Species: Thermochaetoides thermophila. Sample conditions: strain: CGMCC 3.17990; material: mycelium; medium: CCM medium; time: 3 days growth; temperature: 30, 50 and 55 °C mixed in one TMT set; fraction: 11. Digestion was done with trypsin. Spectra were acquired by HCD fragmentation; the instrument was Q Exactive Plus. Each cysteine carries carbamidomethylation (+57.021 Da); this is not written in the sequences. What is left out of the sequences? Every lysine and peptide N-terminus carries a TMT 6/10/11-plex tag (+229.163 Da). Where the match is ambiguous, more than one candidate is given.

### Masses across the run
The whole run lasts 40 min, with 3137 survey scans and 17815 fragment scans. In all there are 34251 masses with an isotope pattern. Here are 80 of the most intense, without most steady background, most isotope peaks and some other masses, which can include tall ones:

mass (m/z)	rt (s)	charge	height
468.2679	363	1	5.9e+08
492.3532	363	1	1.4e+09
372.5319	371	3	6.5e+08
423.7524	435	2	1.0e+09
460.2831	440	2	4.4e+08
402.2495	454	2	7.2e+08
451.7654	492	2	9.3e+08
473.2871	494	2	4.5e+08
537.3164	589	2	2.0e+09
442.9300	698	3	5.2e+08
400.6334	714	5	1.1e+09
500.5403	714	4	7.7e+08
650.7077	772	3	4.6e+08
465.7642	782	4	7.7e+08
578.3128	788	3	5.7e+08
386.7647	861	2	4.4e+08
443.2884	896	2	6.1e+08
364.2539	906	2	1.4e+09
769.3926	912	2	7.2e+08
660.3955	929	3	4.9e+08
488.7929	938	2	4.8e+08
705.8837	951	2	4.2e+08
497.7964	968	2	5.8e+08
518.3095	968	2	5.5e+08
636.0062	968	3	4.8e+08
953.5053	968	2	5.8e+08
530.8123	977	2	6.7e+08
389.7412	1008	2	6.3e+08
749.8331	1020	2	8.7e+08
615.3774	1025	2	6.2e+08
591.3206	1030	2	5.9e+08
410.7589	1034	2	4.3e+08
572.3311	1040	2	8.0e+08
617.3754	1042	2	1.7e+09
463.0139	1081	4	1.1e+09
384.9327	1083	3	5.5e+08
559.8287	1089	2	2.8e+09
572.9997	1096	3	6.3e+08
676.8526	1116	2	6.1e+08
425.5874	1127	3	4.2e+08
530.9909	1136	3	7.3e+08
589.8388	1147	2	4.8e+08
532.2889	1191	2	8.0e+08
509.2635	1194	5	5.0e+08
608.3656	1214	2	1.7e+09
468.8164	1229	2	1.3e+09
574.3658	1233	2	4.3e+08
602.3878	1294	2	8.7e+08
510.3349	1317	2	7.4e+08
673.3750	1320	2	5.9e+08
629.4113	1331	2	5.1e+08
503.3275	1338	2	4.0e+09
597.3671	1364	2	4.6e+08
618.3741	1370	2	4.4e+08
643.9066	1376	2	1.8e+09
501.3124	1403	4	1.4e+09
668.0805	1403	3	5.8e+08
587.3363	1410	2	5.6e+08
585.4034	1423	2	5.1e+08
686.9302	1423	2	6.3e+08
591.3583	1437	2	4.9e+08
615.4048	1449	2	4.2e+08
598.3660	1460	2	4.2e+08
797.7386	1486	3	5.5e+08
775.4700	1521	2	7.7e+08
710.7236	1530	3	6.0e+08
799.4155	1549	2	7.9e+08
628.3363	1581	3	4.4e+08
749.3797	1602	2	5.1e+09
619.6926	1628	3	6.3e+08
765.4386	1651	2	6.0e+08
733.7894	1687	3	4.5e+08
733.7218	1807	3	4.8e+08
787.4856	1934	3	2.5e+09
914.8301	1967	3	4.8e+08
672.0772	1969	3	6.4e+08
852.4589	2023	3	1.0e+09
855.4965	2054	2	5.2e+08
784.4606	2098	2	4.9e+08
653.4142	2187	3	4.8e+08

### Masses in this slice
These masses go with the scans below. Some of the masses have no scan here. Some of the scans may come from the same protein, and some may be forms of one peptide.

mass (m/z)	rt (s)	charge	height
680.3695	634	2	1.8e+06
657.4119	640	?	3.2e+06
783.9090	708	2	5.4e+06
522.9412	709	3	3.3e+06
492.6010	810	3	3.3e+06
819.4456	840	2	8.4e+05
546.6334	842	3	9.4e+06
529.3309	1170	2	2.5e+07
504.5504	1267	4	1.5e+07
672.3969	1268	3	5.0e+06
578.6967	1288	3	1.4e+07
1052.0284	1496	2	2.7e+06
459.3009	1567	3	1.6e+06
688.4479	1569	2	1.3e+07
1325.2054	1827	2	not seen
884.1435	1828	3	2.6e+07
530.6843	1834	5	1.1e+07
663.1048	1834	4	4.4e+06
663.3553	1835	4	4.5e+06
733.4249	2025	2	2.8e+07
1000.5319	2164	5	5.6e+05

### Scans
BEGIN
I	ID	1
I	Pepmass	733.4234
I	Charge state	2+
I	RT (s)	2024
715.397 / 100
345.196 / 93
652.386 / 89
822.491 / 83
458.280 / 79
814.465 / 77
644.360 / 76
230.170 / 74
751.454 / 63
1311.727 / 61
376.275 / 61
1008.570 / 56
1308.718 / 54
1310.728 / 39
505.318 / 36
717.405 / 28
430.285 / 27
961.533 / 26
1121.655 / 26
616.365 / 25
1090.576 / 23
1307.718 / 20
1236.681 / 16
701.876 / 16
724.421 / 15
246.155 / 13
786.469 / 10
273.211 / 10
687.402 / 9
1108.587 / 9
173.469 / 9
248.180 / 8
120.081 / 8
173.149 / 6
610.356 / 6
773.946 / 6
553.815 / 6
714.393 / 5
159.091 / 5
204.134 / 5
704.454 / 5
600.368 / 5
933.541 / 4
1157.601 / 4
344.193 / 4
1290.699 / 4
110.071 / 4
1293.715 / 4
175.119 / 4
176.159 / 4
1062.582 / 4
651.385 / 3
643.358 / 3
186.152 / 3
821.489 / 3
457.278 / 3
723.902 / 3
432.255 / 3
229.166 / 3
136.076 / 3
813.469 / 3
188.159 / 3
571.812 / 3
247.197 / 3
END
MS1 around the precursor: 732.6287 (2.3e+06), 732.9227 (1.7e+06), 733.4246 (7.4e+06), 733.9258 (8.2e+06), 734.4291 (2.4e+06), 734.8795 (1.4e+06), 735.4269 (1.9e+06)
Fragment ions:
376.275	y(1)
505.318	y(2)
652.386	y(3)
751.454	y(4)
822.491	y(5)
1008.570	y(6)
1121.655	y(7)
345.196	b(1)
458.280	b(2)
644.360	b(3)
715.397	b(4)
814.465	b(5)
961.533	b(6)
1090.576	b(7)
430.285	a(2)
616.365	a(3)
687.402	a(4)
786.469	a(5)
933.541	a(6)
1062.582	a(7)
724.421	parent-H2O^2+
120.081	immonium F
159.091	immonium W
230.170	intact tag
Sequence: DLWAVFEK (confidence 99%)

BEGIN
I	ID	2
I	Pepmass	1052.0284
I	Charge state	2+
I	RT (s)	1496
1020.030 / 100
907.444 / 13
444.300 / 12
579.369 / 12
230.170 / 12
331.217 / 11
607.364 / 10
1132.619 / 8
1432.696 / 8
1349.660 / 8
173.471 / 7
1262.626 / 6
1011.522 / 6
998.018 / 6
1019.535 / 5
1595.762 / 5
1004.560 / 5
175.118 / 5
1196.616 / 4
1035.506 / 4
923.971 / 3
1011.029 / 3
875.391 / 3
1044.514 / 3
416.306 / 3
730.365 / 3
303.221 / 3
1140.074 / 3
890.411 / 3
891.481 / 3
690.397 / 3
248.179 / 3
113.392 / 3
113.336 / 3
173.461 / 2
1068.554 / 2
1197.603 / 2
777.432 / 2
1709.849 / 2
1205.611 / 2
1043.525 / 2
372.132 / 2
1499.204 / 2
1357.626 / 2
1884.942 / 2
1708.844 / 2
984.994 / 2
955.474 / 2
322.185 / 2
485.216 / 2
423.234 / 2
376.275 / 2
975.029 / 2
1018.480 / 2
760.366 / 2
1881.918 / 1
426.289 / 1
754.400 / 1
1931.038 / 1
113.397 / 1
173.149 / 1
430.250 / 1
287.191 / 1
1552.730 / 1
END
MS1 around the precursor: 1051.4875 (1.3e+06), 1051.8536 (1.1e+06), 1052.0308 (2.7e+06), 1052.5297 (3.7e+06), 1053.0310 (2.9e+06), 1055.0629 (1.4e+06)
Fragment ions:
175.118	y(1)
322.185	y(2)
423.234	y(3)
907.444	y(7)
1035.506	y(8)
1205.611	y(10)
1262.626	y(11)
1349.660	y(12)
331.217	b(1)
444.300	b(2)
607.364	b(3)
754.400	b(4)
955.474	b(7)
1068.554	b(8)
1196.616	b(9)
890.411	y(7)-NH3
1018.480	y(8)-NH3
1432.696	y(13)-CH4SO
1595.762	y(14)-CH4SO
1708.844	y(15)-CH4SO
426.289	b(2)-H2O
690.397	b(4)-CH4SO
777.432	b(5)-CH4SO
891.481	b(7)-CH4SO
1004.560	b(8)-CH4SO
1132.619	b(9)-CH4SO
303.221	a(1)
416.306	a(2)
579.369	a(3)
1020.030	parent-CH4SO^2+
1043.525	parent-NH3^2+
372.132	internal PCN
485.216	internal PCNI
230.170	intact tag
1709.849	y(15)-CH4SO 13C
Sequence: TLYM[Oxidation]SGGIQPCNITFR (confidence 99%)

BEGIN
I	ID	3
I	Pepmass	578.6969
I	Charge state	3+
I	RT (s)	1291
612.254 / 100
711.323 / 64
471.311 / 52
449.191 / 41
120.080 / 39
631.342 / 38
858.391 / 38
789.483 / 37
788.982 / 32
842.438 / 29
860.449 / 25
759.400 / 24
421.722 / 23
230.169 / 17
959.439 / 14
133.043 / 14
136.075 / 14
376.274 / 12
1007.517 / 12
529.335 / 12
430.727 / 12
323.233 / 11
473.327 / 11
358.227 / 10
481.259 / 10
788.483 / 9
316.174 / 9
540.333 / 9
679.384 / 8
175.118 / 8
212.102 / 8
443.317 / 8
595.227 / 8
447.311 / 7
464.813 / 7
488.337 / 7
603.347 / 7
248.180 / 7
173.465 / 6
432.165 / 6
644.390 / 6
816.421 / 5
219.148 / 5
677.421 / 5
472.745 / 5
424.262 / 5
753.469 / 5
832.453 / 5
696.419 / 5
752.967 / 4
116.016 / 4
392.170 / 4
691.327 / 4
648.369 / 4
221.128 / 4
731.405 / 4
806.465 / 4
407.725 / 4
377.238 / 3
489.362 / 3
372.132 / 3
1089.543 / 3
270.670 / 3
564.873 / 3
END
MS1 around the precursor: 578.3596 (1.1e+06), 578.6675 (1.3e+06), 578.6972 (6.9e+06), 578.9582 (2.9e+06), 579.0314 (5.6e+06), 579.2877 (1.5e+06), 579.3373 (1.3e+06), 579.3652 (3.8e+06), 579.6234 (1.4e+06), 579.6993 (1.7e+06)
Fragment ions:
376.274	y(1)
447.311	y(2)
677.421	y(4)
806.465	y(5)
696.419	y(8)^2+
464.813	b(4)^2+
529.335	b(5)^2+
644.390	b(7)^2+
230.169	intact tag
Sequence: LKVEEVMAK (confidence 90%)

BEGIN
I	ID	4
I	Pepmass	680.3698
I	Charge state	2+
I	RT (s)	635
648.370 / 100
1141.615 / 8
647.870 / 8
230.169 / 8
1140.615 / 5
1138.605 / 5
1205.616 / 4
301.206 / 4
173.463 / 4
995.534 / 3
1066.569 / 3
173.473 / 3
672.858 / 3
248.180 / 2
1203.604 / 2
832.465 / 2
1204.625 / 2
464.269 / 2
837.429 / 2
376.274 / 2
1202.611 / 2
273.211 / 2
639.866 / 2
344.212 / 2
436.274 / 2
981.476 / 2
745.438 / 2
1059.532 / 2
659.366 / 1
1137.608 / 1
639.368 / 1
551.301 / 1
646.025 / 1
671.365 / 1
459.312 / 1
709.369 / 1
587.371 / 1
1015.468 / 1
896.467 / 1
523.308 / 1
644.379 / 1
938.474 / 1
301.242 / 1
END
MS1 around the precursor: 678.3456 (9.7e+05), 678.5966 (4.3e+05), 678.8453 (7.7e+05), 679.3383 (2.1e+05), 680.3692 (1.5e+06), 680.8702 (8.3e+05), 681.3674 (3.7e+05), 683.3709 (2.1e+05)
Fragment ions:
376.274	y(1)
523.308	y(2)
896.467	y(7)
1059.532	y(8)
301.206	b(1)
464.269	b(2)
551.301	b(3)
709.369	b(5)
837.429	b(7)
459.312	y(2)-CH4SO
587.371	y(4)-CH4SO
745.438	y(6)-CH4SO
832.465	y(7)-CH4SO
995.534	y(8)-CH4SO
273.211	a(1)
436.274	a(2)
648.370	parent-CH4SO^2+
671.365	parent-H2O^2+
230.169	intact tag
Sequence: AYSGTGAM[Oxidation]K (confidence 90%)

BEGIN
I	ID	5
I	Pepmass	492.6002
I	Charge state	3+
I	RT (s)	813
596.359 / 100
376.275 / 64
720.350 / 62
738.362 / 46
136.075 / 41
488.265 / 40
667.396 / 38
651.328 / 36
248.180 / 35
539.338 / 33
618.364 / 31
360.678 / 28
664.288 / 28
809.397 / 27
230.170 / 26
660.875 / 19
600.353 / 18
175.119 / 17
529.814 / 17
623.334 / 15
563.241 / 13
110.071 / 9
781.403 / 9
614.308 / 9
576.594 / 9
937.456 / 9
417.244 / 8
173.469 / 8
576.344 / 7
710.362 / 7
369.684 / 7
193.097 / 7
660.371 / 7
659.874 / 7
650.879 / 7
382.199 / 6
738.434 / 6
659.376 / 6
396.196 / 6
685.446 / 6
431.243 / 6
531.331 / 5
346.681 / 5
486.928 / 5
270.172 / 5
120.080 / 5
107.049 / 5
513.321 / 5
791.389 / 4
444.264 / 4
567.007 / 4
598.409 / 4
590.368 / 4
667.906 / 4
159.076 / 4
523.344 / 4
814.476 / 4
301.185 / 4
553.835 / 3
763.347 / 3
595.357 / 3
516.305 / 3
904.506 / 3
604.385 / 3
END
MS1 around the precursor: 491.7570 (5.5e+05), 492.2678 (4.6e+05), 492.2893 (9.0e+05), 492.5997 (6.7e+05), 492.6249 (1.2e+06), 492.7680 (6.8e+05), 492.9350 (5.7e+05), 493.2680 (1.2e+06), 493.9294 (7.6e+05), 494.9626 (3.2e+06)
Fragment ions:
376.275	y(1)
539.338	y(2)
270.172	y(2)^2+
596.359	y(3)
667.396	y(4)
738.434	y(5)
431.243	b(3)
488.265	b(4)
651.328	b(5)
738.362	b(6)
809.397	b(7)
937.456	b(9)
720.350	b(6)-H2O
791.389	b(7)-H2O
623.334	a(5)
710.362	a(6)
781.403	a(7)
486.928	parent-NH3^3+
159.076	internal SA
136.075	immonium Y
230.170	intact tag
Sequence: SGGGYSAAGYK (confidence 99%)

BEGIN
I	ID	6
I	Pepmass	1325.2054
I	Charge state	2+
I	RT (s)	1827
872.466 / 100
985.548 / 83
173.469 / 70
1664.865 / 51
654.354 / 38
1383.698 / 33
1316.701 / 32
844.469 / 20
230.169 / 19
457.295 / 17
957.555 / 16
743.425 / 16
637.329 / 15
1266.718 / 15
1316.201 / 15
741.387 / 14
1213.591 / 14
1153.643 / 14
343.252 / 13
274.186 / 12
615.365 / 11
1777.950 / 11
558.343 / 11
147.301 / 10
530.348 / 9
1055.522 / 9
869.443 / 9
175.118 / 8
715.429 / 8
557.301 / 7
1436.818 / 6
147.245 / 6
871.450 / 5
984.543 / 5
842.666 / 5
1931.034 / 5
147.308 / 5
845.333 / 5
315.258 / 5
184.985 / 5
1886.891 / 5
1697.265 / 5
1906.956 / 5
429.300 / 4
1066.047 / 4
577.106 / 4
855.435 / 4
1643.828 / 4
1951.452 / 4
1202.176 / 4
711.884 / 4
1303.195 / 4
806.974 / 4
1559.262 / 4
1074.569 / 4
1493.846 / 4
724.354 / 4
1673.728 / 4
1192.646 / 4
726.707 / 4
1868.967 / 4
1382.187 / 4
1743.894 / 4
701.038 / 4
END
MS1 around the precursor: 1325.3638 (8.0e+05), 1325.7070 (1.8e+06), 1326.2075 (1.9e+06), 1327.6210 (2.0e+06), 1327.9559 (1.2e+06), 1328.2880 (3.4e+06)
Fragment ions:
175.118	y(1)
274.186	y(2)
557.301	y(5)
654.354	y(6)
741.387	y(7)
869.443	y(8)
1055.522	y(9)
1213.591	y(11)
1383.698	y(13)
1664.865	y(16)
1777.950	y(17)
343.252	b(1)
457.295	b(2)
558.343	b(3)
615.365	b(4)
743.425	b(5)
872.466	b(6)
985.548	b(7)
1153.643	b(9)
1266.718	b(10)
1436.818	b(12)
1493.846	b(13)
637.329	y(6)-NH3
724.354	y(7)-NH3
855.435	b(6)-NH3
315.258	a(1)
429.300	a(2)
530.348	a(3)
715.429	a(5)
844.469	a(6)
957.555	a(7)
1316.201	parent-H2O^2+
1316.701	parent-NH3^2+
230.169	intact tag
Sequence: LNTGQEIPAIGLGTWQSPPGEVR (confidence 99%)

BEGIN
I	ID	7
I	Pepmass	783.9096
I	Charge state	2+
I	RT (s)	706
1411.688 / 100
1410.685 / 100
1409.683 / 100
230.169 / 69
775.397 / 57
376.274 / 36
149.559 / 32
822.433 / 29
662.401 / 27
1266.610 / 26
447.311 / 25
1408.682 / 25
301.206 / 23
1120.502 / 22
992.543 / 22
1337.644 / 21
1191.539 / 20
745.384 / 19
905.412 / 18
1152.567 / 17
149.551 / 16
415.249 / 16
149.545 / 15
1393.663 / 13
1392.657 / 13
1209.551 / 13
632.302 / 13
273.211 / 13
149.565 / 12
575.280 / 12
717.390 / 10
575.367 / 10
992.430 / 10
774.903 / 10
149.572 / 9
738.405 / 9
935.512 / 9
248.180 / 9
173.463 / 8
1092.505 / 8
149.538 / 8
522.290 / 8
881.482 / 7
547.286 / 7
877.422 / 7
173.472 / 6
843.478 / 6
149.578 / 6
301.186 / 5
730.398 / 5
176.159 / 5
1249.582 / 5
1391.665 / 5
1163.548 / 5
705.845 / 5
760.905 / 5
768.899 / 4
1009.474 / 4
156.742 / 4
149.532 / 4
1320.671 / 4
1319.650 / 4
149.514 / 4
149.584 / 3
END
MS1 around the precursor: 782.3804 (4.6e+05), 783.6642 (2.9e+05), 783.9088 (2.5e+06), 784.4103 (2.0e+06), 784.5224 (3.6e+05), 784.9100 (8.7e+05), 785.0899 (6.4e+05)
Fragment ions:
376.274	y(1)
447.311	y(2)
575.367	y(3)
662.401	y(4)
822.433	y(5)
935.512	y(6)
992.543	y(7)
1152.567	y(8)
1266.610	y(9)
301.206	b(1)
415.249	b(2)
575.280	b(3)
632.302	b(4)
745.384	b(5)
905.412	b(6)
1120.502	b(8)
1191.539	b(9)
1249.582	y(9)-NH3
273.211	a(1)
547.286	a(3)
717.390	a(5)
877.422	a(6)
1092.505	a(8)
1163.548	a(9)
774.903	parent-H2O^2+
775.397	parent-NH3^2+
230.169	intact tag
Sequence: ANCGLCSQAK (confidence 99%)

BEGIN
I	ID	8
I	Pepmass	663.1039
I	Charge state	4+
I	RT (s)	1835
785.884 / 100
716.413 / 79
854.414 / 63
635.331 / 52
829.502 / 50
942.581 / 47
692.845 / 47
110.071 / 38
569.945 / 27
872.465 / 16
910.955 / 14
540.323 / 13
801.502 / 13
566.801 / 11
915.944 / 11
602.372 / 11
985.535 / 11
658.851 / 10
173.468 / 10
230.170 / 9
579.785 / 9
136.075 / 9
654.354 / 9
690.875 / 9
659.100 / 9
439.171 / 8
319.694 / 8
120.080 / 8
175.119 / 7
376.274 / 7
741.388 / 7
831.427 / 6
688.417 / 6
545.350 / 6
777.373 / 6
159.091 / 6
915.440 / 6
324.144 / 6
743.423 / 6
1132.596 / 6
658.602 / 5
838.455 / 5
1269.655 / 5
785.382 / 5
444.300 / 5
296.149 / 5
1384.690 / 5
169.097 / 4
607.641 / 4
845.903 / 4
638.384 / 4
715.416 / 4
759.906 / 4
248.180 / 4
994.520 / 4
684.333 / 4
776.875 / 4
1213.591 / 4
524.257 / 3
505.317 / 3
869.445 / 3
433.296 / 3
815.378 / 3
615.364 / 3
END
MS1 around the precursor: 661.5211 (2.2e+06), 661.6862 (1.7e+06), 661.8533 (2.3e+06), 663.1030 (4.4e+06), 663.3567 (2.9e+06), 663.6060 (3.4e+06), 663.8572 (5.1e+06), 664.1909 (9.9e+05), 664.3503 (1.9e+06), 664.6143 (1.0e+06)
The same neutral mass as scan 6, at another charge and at about the same time. Recurring here: that scan's b(4), b(5), b(6), y(1), y(6), y(7), y(8) and y(11).
Fragment ions:
175.119	y(1)
654.354	y(6)
741.388	y(7)
869.445	y(8)
1213.591	y(11)
615.364	b(4)
743.423	b(5)
872.465	b(6)
658.602	parent-H2O^4+
658.851	parent-NH3^4+
159.091	immonium W
230.170	intact tag
659.100	parent-NH3^4+ 13C
Sequence: LNTGQEIPAIGLGTWQSPPGEVR (confidence 90%)

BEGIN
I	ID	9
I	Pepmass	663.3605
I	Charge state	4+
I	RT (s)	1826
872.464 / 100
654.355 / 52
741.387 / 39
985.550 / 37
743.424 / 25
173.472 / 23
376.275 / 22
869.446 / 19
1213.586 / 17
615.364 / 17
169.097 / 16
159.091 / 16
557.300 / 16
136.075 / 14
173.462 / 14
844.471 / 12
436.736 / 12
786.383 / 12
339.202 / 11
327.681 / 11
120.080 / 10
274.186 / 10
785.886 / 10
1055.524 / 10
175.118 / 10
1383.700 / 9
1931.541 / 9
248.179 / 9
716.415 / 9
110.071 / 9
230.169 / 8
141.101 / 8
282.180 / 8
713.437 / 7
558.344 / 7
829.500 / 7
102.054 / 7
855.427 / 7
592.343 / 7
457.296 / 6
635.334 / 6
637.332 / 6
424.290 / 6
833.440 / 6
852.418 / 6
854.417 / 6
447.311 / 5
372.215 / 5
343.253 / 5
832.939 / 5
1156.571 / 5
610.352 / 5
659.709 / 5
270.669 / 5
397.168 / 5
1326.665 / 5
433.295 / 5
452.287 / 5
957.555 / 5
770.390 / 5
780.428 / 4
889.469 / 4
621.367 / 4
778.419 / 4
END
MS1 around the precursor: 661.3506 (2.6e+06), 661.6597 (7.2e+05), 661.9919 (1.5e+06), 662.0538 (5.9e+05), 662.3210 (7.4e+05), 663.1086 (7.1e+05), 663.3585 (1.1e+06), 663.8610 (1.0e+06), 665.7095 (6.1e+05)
Fragment ions:
175.118	y(1)
274.186	y(2)
557.300	y(5)
654.355	y(6)
327.681	y(6)^2+
741.387	y(7)
869.446	y(8)
1055.524	y(9)
1156.571	y(10)
1213.586	y(11)
1326.665	y(12)
1383.700	y(13)
832.939	y(16)^2+
343.253	b(1)
457.296	b(2)
558.344	b(3)
615.364	b(4)
743.424	b(5)
872.464	b(6)
985.550	b(7)
637.332	y(6)-NH3
852.418	y(8)-NH3
844.471	a(6)
957.555	a(7)
141.101	internal PA-CO
169.097	internal PA
282.180	internal IPA
339.202	internal PAIG
452.287	internal PAIGL
102.054	immonium E
159.091	immonium W
230.169	intact tag
833.440	y(16)^2+ 13C
Sequence: LNTGQEIPAIGLGTWQSPPGEVR isolated at M+1 (confidence 99%)

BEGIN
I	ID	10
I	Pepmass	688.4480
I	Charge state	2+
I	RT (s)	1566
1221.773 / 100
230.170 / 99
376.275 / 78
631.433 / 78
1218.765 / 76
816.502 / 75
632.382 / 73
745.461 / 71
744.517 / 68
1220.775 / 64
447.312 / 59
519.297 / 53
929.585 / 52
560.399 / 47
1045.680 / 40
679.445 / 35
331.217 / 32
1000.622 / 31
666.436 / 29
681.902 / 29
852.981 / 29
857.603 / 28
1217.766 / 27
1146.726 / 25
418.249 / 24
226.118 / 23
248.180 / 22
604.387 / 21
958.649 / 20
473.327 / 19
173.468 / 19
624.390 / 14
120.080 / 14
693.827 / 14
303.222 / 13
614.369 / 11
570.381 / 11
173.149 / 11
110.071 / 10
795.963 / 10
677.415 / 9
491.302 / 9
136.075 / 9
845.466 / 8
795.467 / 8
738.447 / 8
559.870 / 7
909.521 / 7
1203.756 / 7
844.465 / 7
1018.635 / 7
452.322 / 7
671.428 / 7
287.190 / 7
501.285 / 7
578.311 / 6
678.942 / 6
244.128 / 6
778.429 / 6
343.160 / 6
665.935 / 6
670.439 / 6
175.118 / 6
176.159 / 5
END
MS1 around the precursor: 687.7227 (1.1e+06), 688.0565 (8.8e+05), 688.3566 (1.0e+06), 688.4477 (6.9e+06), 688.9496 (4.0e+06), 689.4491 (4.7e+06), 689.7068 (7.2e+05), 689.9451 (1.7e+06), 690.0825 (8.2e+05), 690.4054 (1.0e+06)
Fragment ions:
376.275	y(1)
447.312	y(2)
560.399	y(3)
631.433	y(4)
744.517	y(5)
857.603	y(6)
958.649	y(7)
1045.680	y(8)
331.217	b(1)
418.249	b(2)
519.297	b(3)
632.382	b(4)
745.461	b(5)
816.502	b(6)
929.585	b(7)
1000.622	b(8)
501.285	b(3)-H2O
614.369	b(4)-H2O
303.222	a(1)
491.302	a(3)
604.387	a(4)
679.445	parent-H2O^2+
230.170	intact tag
Sequence: TSTILALAK (confidence 99%)

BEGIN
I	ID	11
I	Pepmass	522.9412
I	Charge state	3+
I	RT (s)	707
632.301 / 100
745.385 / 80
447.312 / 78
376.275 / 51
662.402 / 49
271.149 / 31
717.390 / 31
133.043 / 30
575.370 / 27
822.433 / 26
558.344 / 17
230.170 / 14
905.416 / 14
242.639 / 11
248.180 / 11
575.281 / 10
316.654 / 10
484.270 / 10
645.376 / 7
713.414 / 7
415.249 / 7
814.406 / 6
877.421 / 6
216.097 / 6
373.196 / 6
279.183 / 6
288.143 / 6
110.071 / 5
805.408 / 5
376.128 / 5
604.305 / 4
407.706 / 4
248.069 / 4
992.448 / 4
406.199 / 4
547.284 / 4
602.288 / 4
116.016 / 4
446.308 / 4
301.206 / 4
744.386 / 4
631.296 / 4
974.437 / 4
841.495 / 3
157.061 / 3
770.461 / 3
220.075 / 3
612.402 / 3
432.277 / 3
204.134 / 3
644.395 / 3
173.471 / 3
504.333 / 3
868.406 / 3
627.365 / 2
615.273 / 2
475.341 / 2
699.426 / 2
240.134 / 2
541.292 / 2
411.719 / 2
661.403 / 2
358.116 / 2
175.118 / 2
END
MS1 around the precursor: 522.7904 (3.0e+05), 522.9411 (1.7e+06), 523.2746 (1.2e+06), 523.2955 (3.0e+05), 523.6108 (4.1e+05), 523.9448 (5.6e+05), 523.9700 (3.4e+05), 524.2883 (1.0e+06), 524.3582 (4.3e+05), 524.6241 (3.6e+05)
Same neutral mass as scan 7, in a different charge state and at about the same time. Recurring here: that scan's b(4), b(5), b(6), y(1), y(2), y(3), y(4) and y(5).
Fragment ions:
376.275	y(1)
447.312	y(2)
575.370	y(3)
662.402	y(4)
822.433	y(5)
411.719	y(5)^2+
301.206	b(1)
415.249	b(2)
575.281	b(3)
632.301	b(4)
745.385	b(5)
905.416	b(6)
992.448	b(7)
558.344	y(3)-NH3
644.395	y(4)-H2O
645.376	y(4)-NH3
805.408	y(5)-NH3
615.273	b(4)-NH3
974.437	b(7)-H2O
547.284	a(3)
604.305	a(4)
717.390	a(5)
877.421	a(6)
216.097	internal SQ
220.075	internal CS-CO
248.069	internal CS
358.116	internal CSQ-H2O
376.128	internal CSQ
133.043	immonium C(cam)
230.170	intact tag
Sequence: ANCGLCSQAK (confidence 99%)

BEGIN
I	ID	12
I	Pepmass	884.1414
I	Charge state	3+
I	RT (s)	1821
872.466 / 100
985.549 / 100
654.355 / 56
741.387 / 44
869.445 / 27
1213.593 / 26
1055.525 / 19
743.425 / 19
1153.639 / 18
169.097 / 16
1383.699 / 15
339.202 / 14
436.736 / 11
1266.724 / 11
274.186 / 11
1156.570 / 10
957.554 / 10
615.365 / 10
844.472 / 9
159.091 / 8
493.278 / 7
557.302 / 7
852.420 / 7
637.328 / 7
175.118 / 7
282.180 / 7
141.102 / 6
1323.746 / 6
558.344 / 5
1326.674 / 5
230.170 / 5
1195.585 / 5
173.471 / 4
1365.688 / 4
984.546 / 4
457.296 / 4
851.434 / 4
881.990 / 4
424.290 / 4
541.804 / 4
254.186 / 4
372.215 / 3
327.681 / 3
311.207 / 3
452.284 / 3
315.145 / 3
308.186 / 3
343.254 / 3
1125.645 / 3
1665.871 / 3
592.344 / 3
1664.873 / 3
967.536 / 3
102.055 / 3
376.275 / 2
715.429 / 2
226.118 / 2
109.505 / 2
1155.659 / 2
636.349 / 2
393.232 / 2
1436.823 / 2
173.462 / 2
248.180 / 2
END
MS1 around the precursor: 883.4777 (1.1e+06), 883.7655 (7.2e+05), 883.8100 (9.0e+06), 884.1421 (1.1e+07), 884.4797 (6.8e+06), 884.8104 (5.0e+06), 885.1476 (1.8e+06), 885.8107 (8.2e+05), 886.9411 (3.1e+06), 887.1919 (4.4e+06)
Fragment ions:
175.118	y(1)
274.186	y(2)
557.302	y(5)
654.355	y(6)
327.681	y(6)^2+
741.387	y(7)
869.445	y(8)
1055.525	y(9)
1156.570	y(10)
1213.593	y(11)
1326.674	y(12)
1383.699	y(13)
1664.873	y(16)
343.254	b(1)
457.296	b(2)
558.344	b(3)
615.365	b(4)
743.425	b(5)
872.466	b(6)
985.549	b(7)
1153.639	b(9)
1266.724	b(10)
1323.746	b(11)
1436.823	b(12)
636.349	y(6)-H2O
637.328	y(6)-NH3
851.434	y(8)-H2O
852.420	y(8)-NH3
1195.585	y(11)-H2O
1365.688	y(13)-H2O
967.536	b(7)-H2O
715.429	a(5)
844.472	a(6)
957.554	a(7)
1125.645	a(9)
141.102	internal PA-CO
169.097	internal PA
282.180	internal IPA
315.145	internal WQ
339.202	internal PAIG
452.284	internal PAIGL
102.055	immonium E
159.091	immonium W
230.170	intact tag
1665.871	y(16) 13C
Sequence: LNTGQEIPAIGLGTWQSPPGEVR isolated at M+1 (confidence 99%)

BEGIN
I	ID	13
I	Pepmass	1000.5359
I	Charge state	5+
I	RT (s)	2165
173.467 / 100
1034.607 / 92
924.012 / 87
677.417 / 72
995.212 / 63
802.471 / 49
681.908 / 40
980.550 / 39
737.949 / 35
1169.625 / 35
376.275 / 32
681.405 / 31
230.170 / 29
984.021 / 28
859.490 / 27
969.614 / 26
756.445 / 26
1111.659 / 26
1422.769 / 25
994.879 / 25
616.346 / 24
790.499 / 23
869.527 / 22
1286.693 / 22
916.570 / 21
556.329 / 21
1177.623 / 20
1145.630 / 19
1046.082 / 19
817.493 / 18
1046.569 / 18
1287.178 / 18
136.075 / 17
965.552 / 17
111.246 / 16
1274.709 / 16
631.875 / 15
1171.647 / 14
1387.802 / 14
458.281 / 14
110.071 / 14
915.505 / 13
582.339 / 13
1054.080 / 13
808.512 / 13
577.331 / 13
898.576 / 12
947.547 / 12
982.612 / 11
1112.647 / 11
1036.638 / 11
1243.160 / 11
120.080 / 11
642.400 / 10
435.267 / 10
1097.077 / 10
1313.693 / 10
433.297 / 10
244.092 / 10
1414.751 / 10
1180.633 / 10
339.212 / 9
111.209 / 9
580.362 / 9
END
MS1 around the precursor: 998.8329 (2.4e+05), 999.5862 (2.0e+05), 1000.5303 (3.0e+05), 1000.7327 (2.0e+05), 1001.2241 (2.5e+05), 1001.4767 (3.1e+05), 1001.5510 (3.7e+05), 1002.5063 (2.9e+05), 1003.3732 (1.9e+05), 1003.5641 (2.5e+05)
Fragment ions:
376.275	y(1)
433.297	y(2)
580.362	y(3)
677.417	y(4)
339.212	y(4)^2+
790.499	y(5)
1036.638	y(7)
947.547	y(13)^2+
1169.625	y(17)^2+
1243.160	y(18)^2+
1286.693	y(19)^2+
756.445	b(5)
582.339	b(9)^2+
631.875	b(10)^2+
681.405	b(11)^2+
737.949	b(12)^2+
802.471	b(13)^2+
859.490	b(14)^2+
924.012	b(15)^2+
980.550	b(16)^2+
1054.080	b(17)^2+
1046.569	y(15)-H2O^2+
915.505	b(15)-NH3^2+
244.092	internal EN
120.080	immonium F
136.075	immonium Y
230.170	intact tag
681.908	b(11)^2+ 13C
Sequence: AAIRDPNPVVVLENELM[Oxidation]YGVSFPMSEAAQKDDFVLPFGK isolated at M+1 (confidence 65%) / AAIRDPNPVVVLENELMYGVSFPM[Oxidation]SEAAQKDDFVLPFGK isolated at M+1 (confidence 35%)
The fragments leave the site open.

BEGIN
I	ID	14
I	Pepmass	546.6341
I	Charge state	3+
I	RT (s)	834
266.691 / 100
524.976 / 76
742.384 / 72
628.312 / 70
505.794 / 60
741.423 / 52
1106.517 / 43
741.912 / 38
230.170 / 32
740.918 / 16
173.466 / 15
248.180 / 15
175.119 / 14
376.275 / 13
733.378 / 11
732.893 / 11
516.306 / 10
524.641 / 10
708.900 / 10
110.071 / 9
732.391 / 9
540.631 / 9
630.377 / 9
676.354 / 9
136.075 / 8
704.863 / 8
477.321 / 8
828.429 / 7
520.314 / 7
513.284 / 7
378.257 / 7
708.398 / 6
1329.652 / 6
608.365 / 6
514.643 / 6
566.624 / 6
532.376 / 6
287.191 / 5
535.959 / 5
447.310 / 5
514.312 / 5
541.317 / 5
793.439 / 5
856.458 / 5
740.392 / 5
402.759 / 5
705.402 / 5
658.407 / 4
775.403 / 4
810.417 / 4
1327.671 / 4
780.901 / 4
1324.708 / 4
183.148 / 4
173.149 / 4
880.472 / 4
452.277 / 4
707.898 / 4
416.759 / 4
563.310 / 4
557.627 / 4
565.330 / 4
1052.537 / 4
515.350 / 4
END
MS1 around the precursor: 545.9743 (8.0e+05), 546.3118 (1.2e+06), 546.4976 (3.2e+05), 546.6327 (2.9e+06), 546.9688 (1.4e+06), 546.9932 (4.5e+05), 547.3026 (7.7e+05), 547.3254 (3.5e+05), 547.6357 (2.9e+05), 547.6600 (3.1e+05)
Fragment ions:
175.119	y(1)
532.376	y(2)
266.691	y(2)^2+
505.794	y(6)^2+
563.310	y(7)^2+
676.354	y(9)^2+
287.191	b(1)
513.284	b(3)
628.312	b(4)
828.429	b(6)
1106.517	b(8)
732.391	b(9)^2+
515.350	y(2)-NH3
630.377	y(3)-NH3
793.439	y(4)-NH3
880.472	y(5)-NH3
810.417	b(6)-H2O
540.631	parent-H2O^3+
136.075	immonium Y
230.170	intact tag
732.893	b(9)^2+ 13C
Sequence: GPEDLSYDKR (confidence 99%)

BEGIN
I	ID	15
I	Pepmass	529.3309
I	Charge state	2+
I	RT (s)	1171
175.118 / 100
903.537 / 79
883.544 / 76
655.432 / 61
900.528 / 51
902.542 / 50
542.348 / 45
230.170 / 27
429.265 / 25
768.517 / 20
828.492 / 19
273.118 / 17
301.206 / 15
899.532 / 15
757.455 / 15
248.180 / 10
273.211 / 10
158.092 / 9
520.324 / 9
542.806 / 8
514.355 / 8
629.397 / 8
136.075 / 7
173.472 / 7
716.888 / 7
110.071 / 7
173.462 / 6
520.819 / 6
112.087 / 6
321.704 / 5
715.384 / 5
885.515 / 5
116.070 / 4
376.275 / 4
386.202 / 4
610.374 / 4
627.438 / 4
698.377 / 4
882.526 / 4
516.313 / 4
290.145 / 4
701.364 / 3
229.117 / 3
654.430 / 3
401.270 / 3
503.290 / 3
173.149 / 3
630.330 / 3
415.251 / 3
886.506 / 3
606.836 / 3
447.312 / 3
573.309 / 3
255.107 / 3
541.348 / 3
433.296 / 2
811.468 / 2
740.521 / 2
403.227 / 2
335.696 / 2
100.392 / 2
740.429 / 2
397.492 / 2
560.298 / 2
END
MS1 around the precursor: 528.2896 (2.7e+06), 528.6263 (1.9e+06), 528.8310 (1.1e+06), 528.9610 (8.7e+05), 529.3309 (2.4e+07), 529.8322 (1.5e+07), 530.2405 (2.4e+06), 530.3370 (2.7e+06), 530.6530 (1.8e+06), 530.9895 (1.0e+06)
Fragment ions:
175.118	y(1)
290.145	y(2)
403.227	y(3)
516.313	y(4)
629.397	y(5)
757.455	y(6)
301.206	b(1)
429.265	b(2)
542.348	b(3)
655.432	b(4)
768.517	b(5)
883.544	b(6)
158.092	y(1)-NH3
273.118	y(2)-NH3
386.202	y(3)-NH3
740.429	y(6)-NH3
273.211	a(1)
401.270	a(2)
514.355	a(3)
627.438	a(4)
740.521	a(5)
520.324	parent-H2O^2+
520.819	parent-NH3^2+
229.117	internal ID
112.087	immonium R-NH3
230.170	intact tag
Sequence: AQLLIDR (confidence 99%)

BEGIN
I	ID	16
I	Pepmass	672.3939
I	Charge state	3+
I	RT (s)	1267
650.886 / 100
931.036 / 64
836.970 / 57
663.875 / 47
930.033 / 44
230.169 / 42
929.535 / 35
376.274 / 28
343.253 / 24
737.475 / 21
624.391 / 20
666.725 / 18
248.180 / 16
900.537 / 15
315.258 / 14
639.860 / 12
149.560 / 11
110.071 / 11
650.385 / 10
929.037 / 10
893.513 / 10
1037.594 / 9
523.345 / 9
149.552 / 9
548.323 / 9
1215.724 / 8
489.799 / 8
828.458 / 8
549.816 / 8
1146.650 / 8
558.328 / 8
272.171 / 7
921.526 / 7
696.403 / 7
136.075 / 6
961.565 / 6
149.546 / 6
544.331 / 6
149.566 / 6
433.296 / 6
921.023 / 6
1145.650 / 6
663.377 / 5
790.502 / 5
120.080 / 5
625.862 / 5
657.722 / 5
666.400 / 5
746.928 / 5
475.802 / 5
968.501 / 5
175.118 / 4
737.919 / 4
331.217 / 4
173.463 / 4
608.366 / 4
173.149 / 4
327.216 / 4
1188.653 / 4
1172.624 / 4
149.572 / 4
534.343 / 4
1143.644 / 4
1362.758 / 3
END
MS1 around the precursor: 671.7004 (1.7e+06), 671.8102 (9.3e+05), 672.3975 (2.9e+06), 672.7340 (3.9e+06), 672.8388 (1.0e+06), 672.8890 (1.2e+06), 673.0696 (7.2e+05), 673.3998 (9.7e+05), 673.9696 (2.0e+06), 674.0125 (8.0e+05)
Fragment ions:
376.274	y(1)
523.345	y(2)
624.391	y(3)
737.475	y(4)
900.537	y(5)
1037.594	y(6)
1362.758	y(9)
836.970	y(12)^2+
343.253	b(1)
327.216	b(4)^2+
489.799	b(7)^2+
558.328	b(8)^2+
639.860	b(9)^2+
696.403	b(10)^2+
746.928	b(11)^2+
828.458	y(12)-NH3^2+
961.565	b(7)-NH3
549.816	b(8)-NH3^2+
737.919	b(11)-H2O^2+
315.258	a(1)
666.400	parent-H2O^3+
666.725	parent-NH3^3+
110.071	immonium H
120.080	immonium F
136.075	immonium Y
230.169	intact tag
Sequence: LPGRPVEHYLTFK (confidence 90%)

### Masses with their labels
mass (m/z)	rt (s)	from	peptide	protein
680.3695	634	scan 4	AYSGTGAM[Oxidation]K	Putative recessive suppressor of secretory protein (G0SHY3)
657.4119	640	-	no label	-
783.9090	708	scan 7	ANCGLCSQAK	Glutaredoxin-like protein (G0SEX9)
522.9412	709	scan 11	ANCGLCSQAK	Glutaredoxin-like protein (G0SEX9)
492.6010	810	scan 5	SGGGYSAAGYK	Secreted protein (G0SFS7)
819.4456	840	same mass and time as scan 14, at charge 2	GPEDLSYDKR	Secreted protein (G0SFS7)
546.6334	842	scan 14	GPEDLSYDKR	Secreted protein (G0SFS7)
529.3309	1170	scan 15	AQLLIDR	Putative recessive suppressor of secretory protein (G0SHY3)
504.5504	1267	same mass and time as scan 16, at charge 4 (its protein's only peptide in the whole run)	LPGRPVEHYLTFK	sphingolipid C(9)-methyltransferase (G0SFN1) (rests on one peptide)
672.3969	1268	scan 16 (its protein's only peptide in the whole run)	LPGRPVEHYLTFK	sphingolipid C(9)-methyltransferase (G0SFN1) (rests on one peptide)
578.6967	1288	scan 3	LKVEEVMAK	Glutaredoxin-like protein (G0SEX9)
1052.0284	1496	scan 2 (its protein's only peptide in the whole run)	TLYM[Oxidation]SGGIQPCNITFR	CTHT_0006350 (rests on one peptide)
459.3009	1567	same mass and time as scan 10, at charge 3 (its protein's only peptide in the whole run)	TSTILALAK	Replication factor C subunit 2 (G0S0C1) (rests on one peptide)
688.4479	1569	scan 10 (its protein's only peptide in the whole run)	TSTILALAK	Replication factor C subunit 2 (G0S0C1) (rests on one peptide)
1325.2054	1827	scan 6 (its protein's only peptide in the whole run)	LNTGQEIPAIGLGTWQSPPGEVR	Reductase-like protein (G0S0W6) (rests on one peptide)
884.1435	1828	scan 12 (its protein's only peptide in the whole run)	LNTGQEIPAIGLGTWQSPPGEVR isolated at M+1	Reductase-like protein (G0S0W6) (rests on one peptide)
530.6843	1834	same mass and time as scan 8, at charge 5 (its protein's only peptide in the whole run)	LNTGQEIPAIGLGTWQSPPGEVR	Reductase-like protein (G0S0W6) (rests on one peptide)
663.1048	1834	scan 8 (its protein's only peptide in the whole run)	LNTGQEIPAIGLGTWQSPPGEVR	Reductase-like protein (G0S0W6) (rests on one peptide)
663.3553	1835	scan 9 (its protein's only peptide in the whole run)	LNTGQEIPAIGLGTWQSPPGEVR isolated at M+1	Reductase-like protein (G0S0W6) (rests on one peptide)
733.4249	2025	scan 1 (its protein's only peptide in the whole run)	DLWAVFEK	Uncharacterized protein (G0SEH1) (rests on one peptide)
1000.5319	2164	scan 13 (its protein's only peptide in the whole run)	AAIRDPNPVVVLENELM[Oxidation]YGVSFPMSEAAQKDDFVLPFGK isolated at M+1 (site uncertain)	CTHT_0006350 (rests on one peptide)

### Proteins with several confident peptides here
- Scans 2 and 13: 2 peptides of Pyruvate dehydrogenase E1 component subunit beta, mitochondrial (CTHT_0006350, G0RYE0, Chaetomium thermophilum). These scans cover residues 153-168 and 212-250 of its 382 residues.
- Scans 3, 7 and 11: 2 peptides of Glutaredoxin-like protein (CTHT_0060080, G0SEX9, Chaetomium thermophilum). These scans cover residues 20-29 and 92-100 of its 109 residues.
- Scans 4 and 15: 2 peptides of Putative recessive suppressor of secretory protein (CTHT_0073800, G0SHY3, Chaetomium thermophilum). These scans cover residues 409-415 and 520-528 of its 718 residues.
- Scans 5 and 14: 2 peptides of Secreted protein (CTHT_0071970, G0SFS7, Chaetomium thermophilum). These scans cover residues 203-213 and 336-345 of its 373 residues.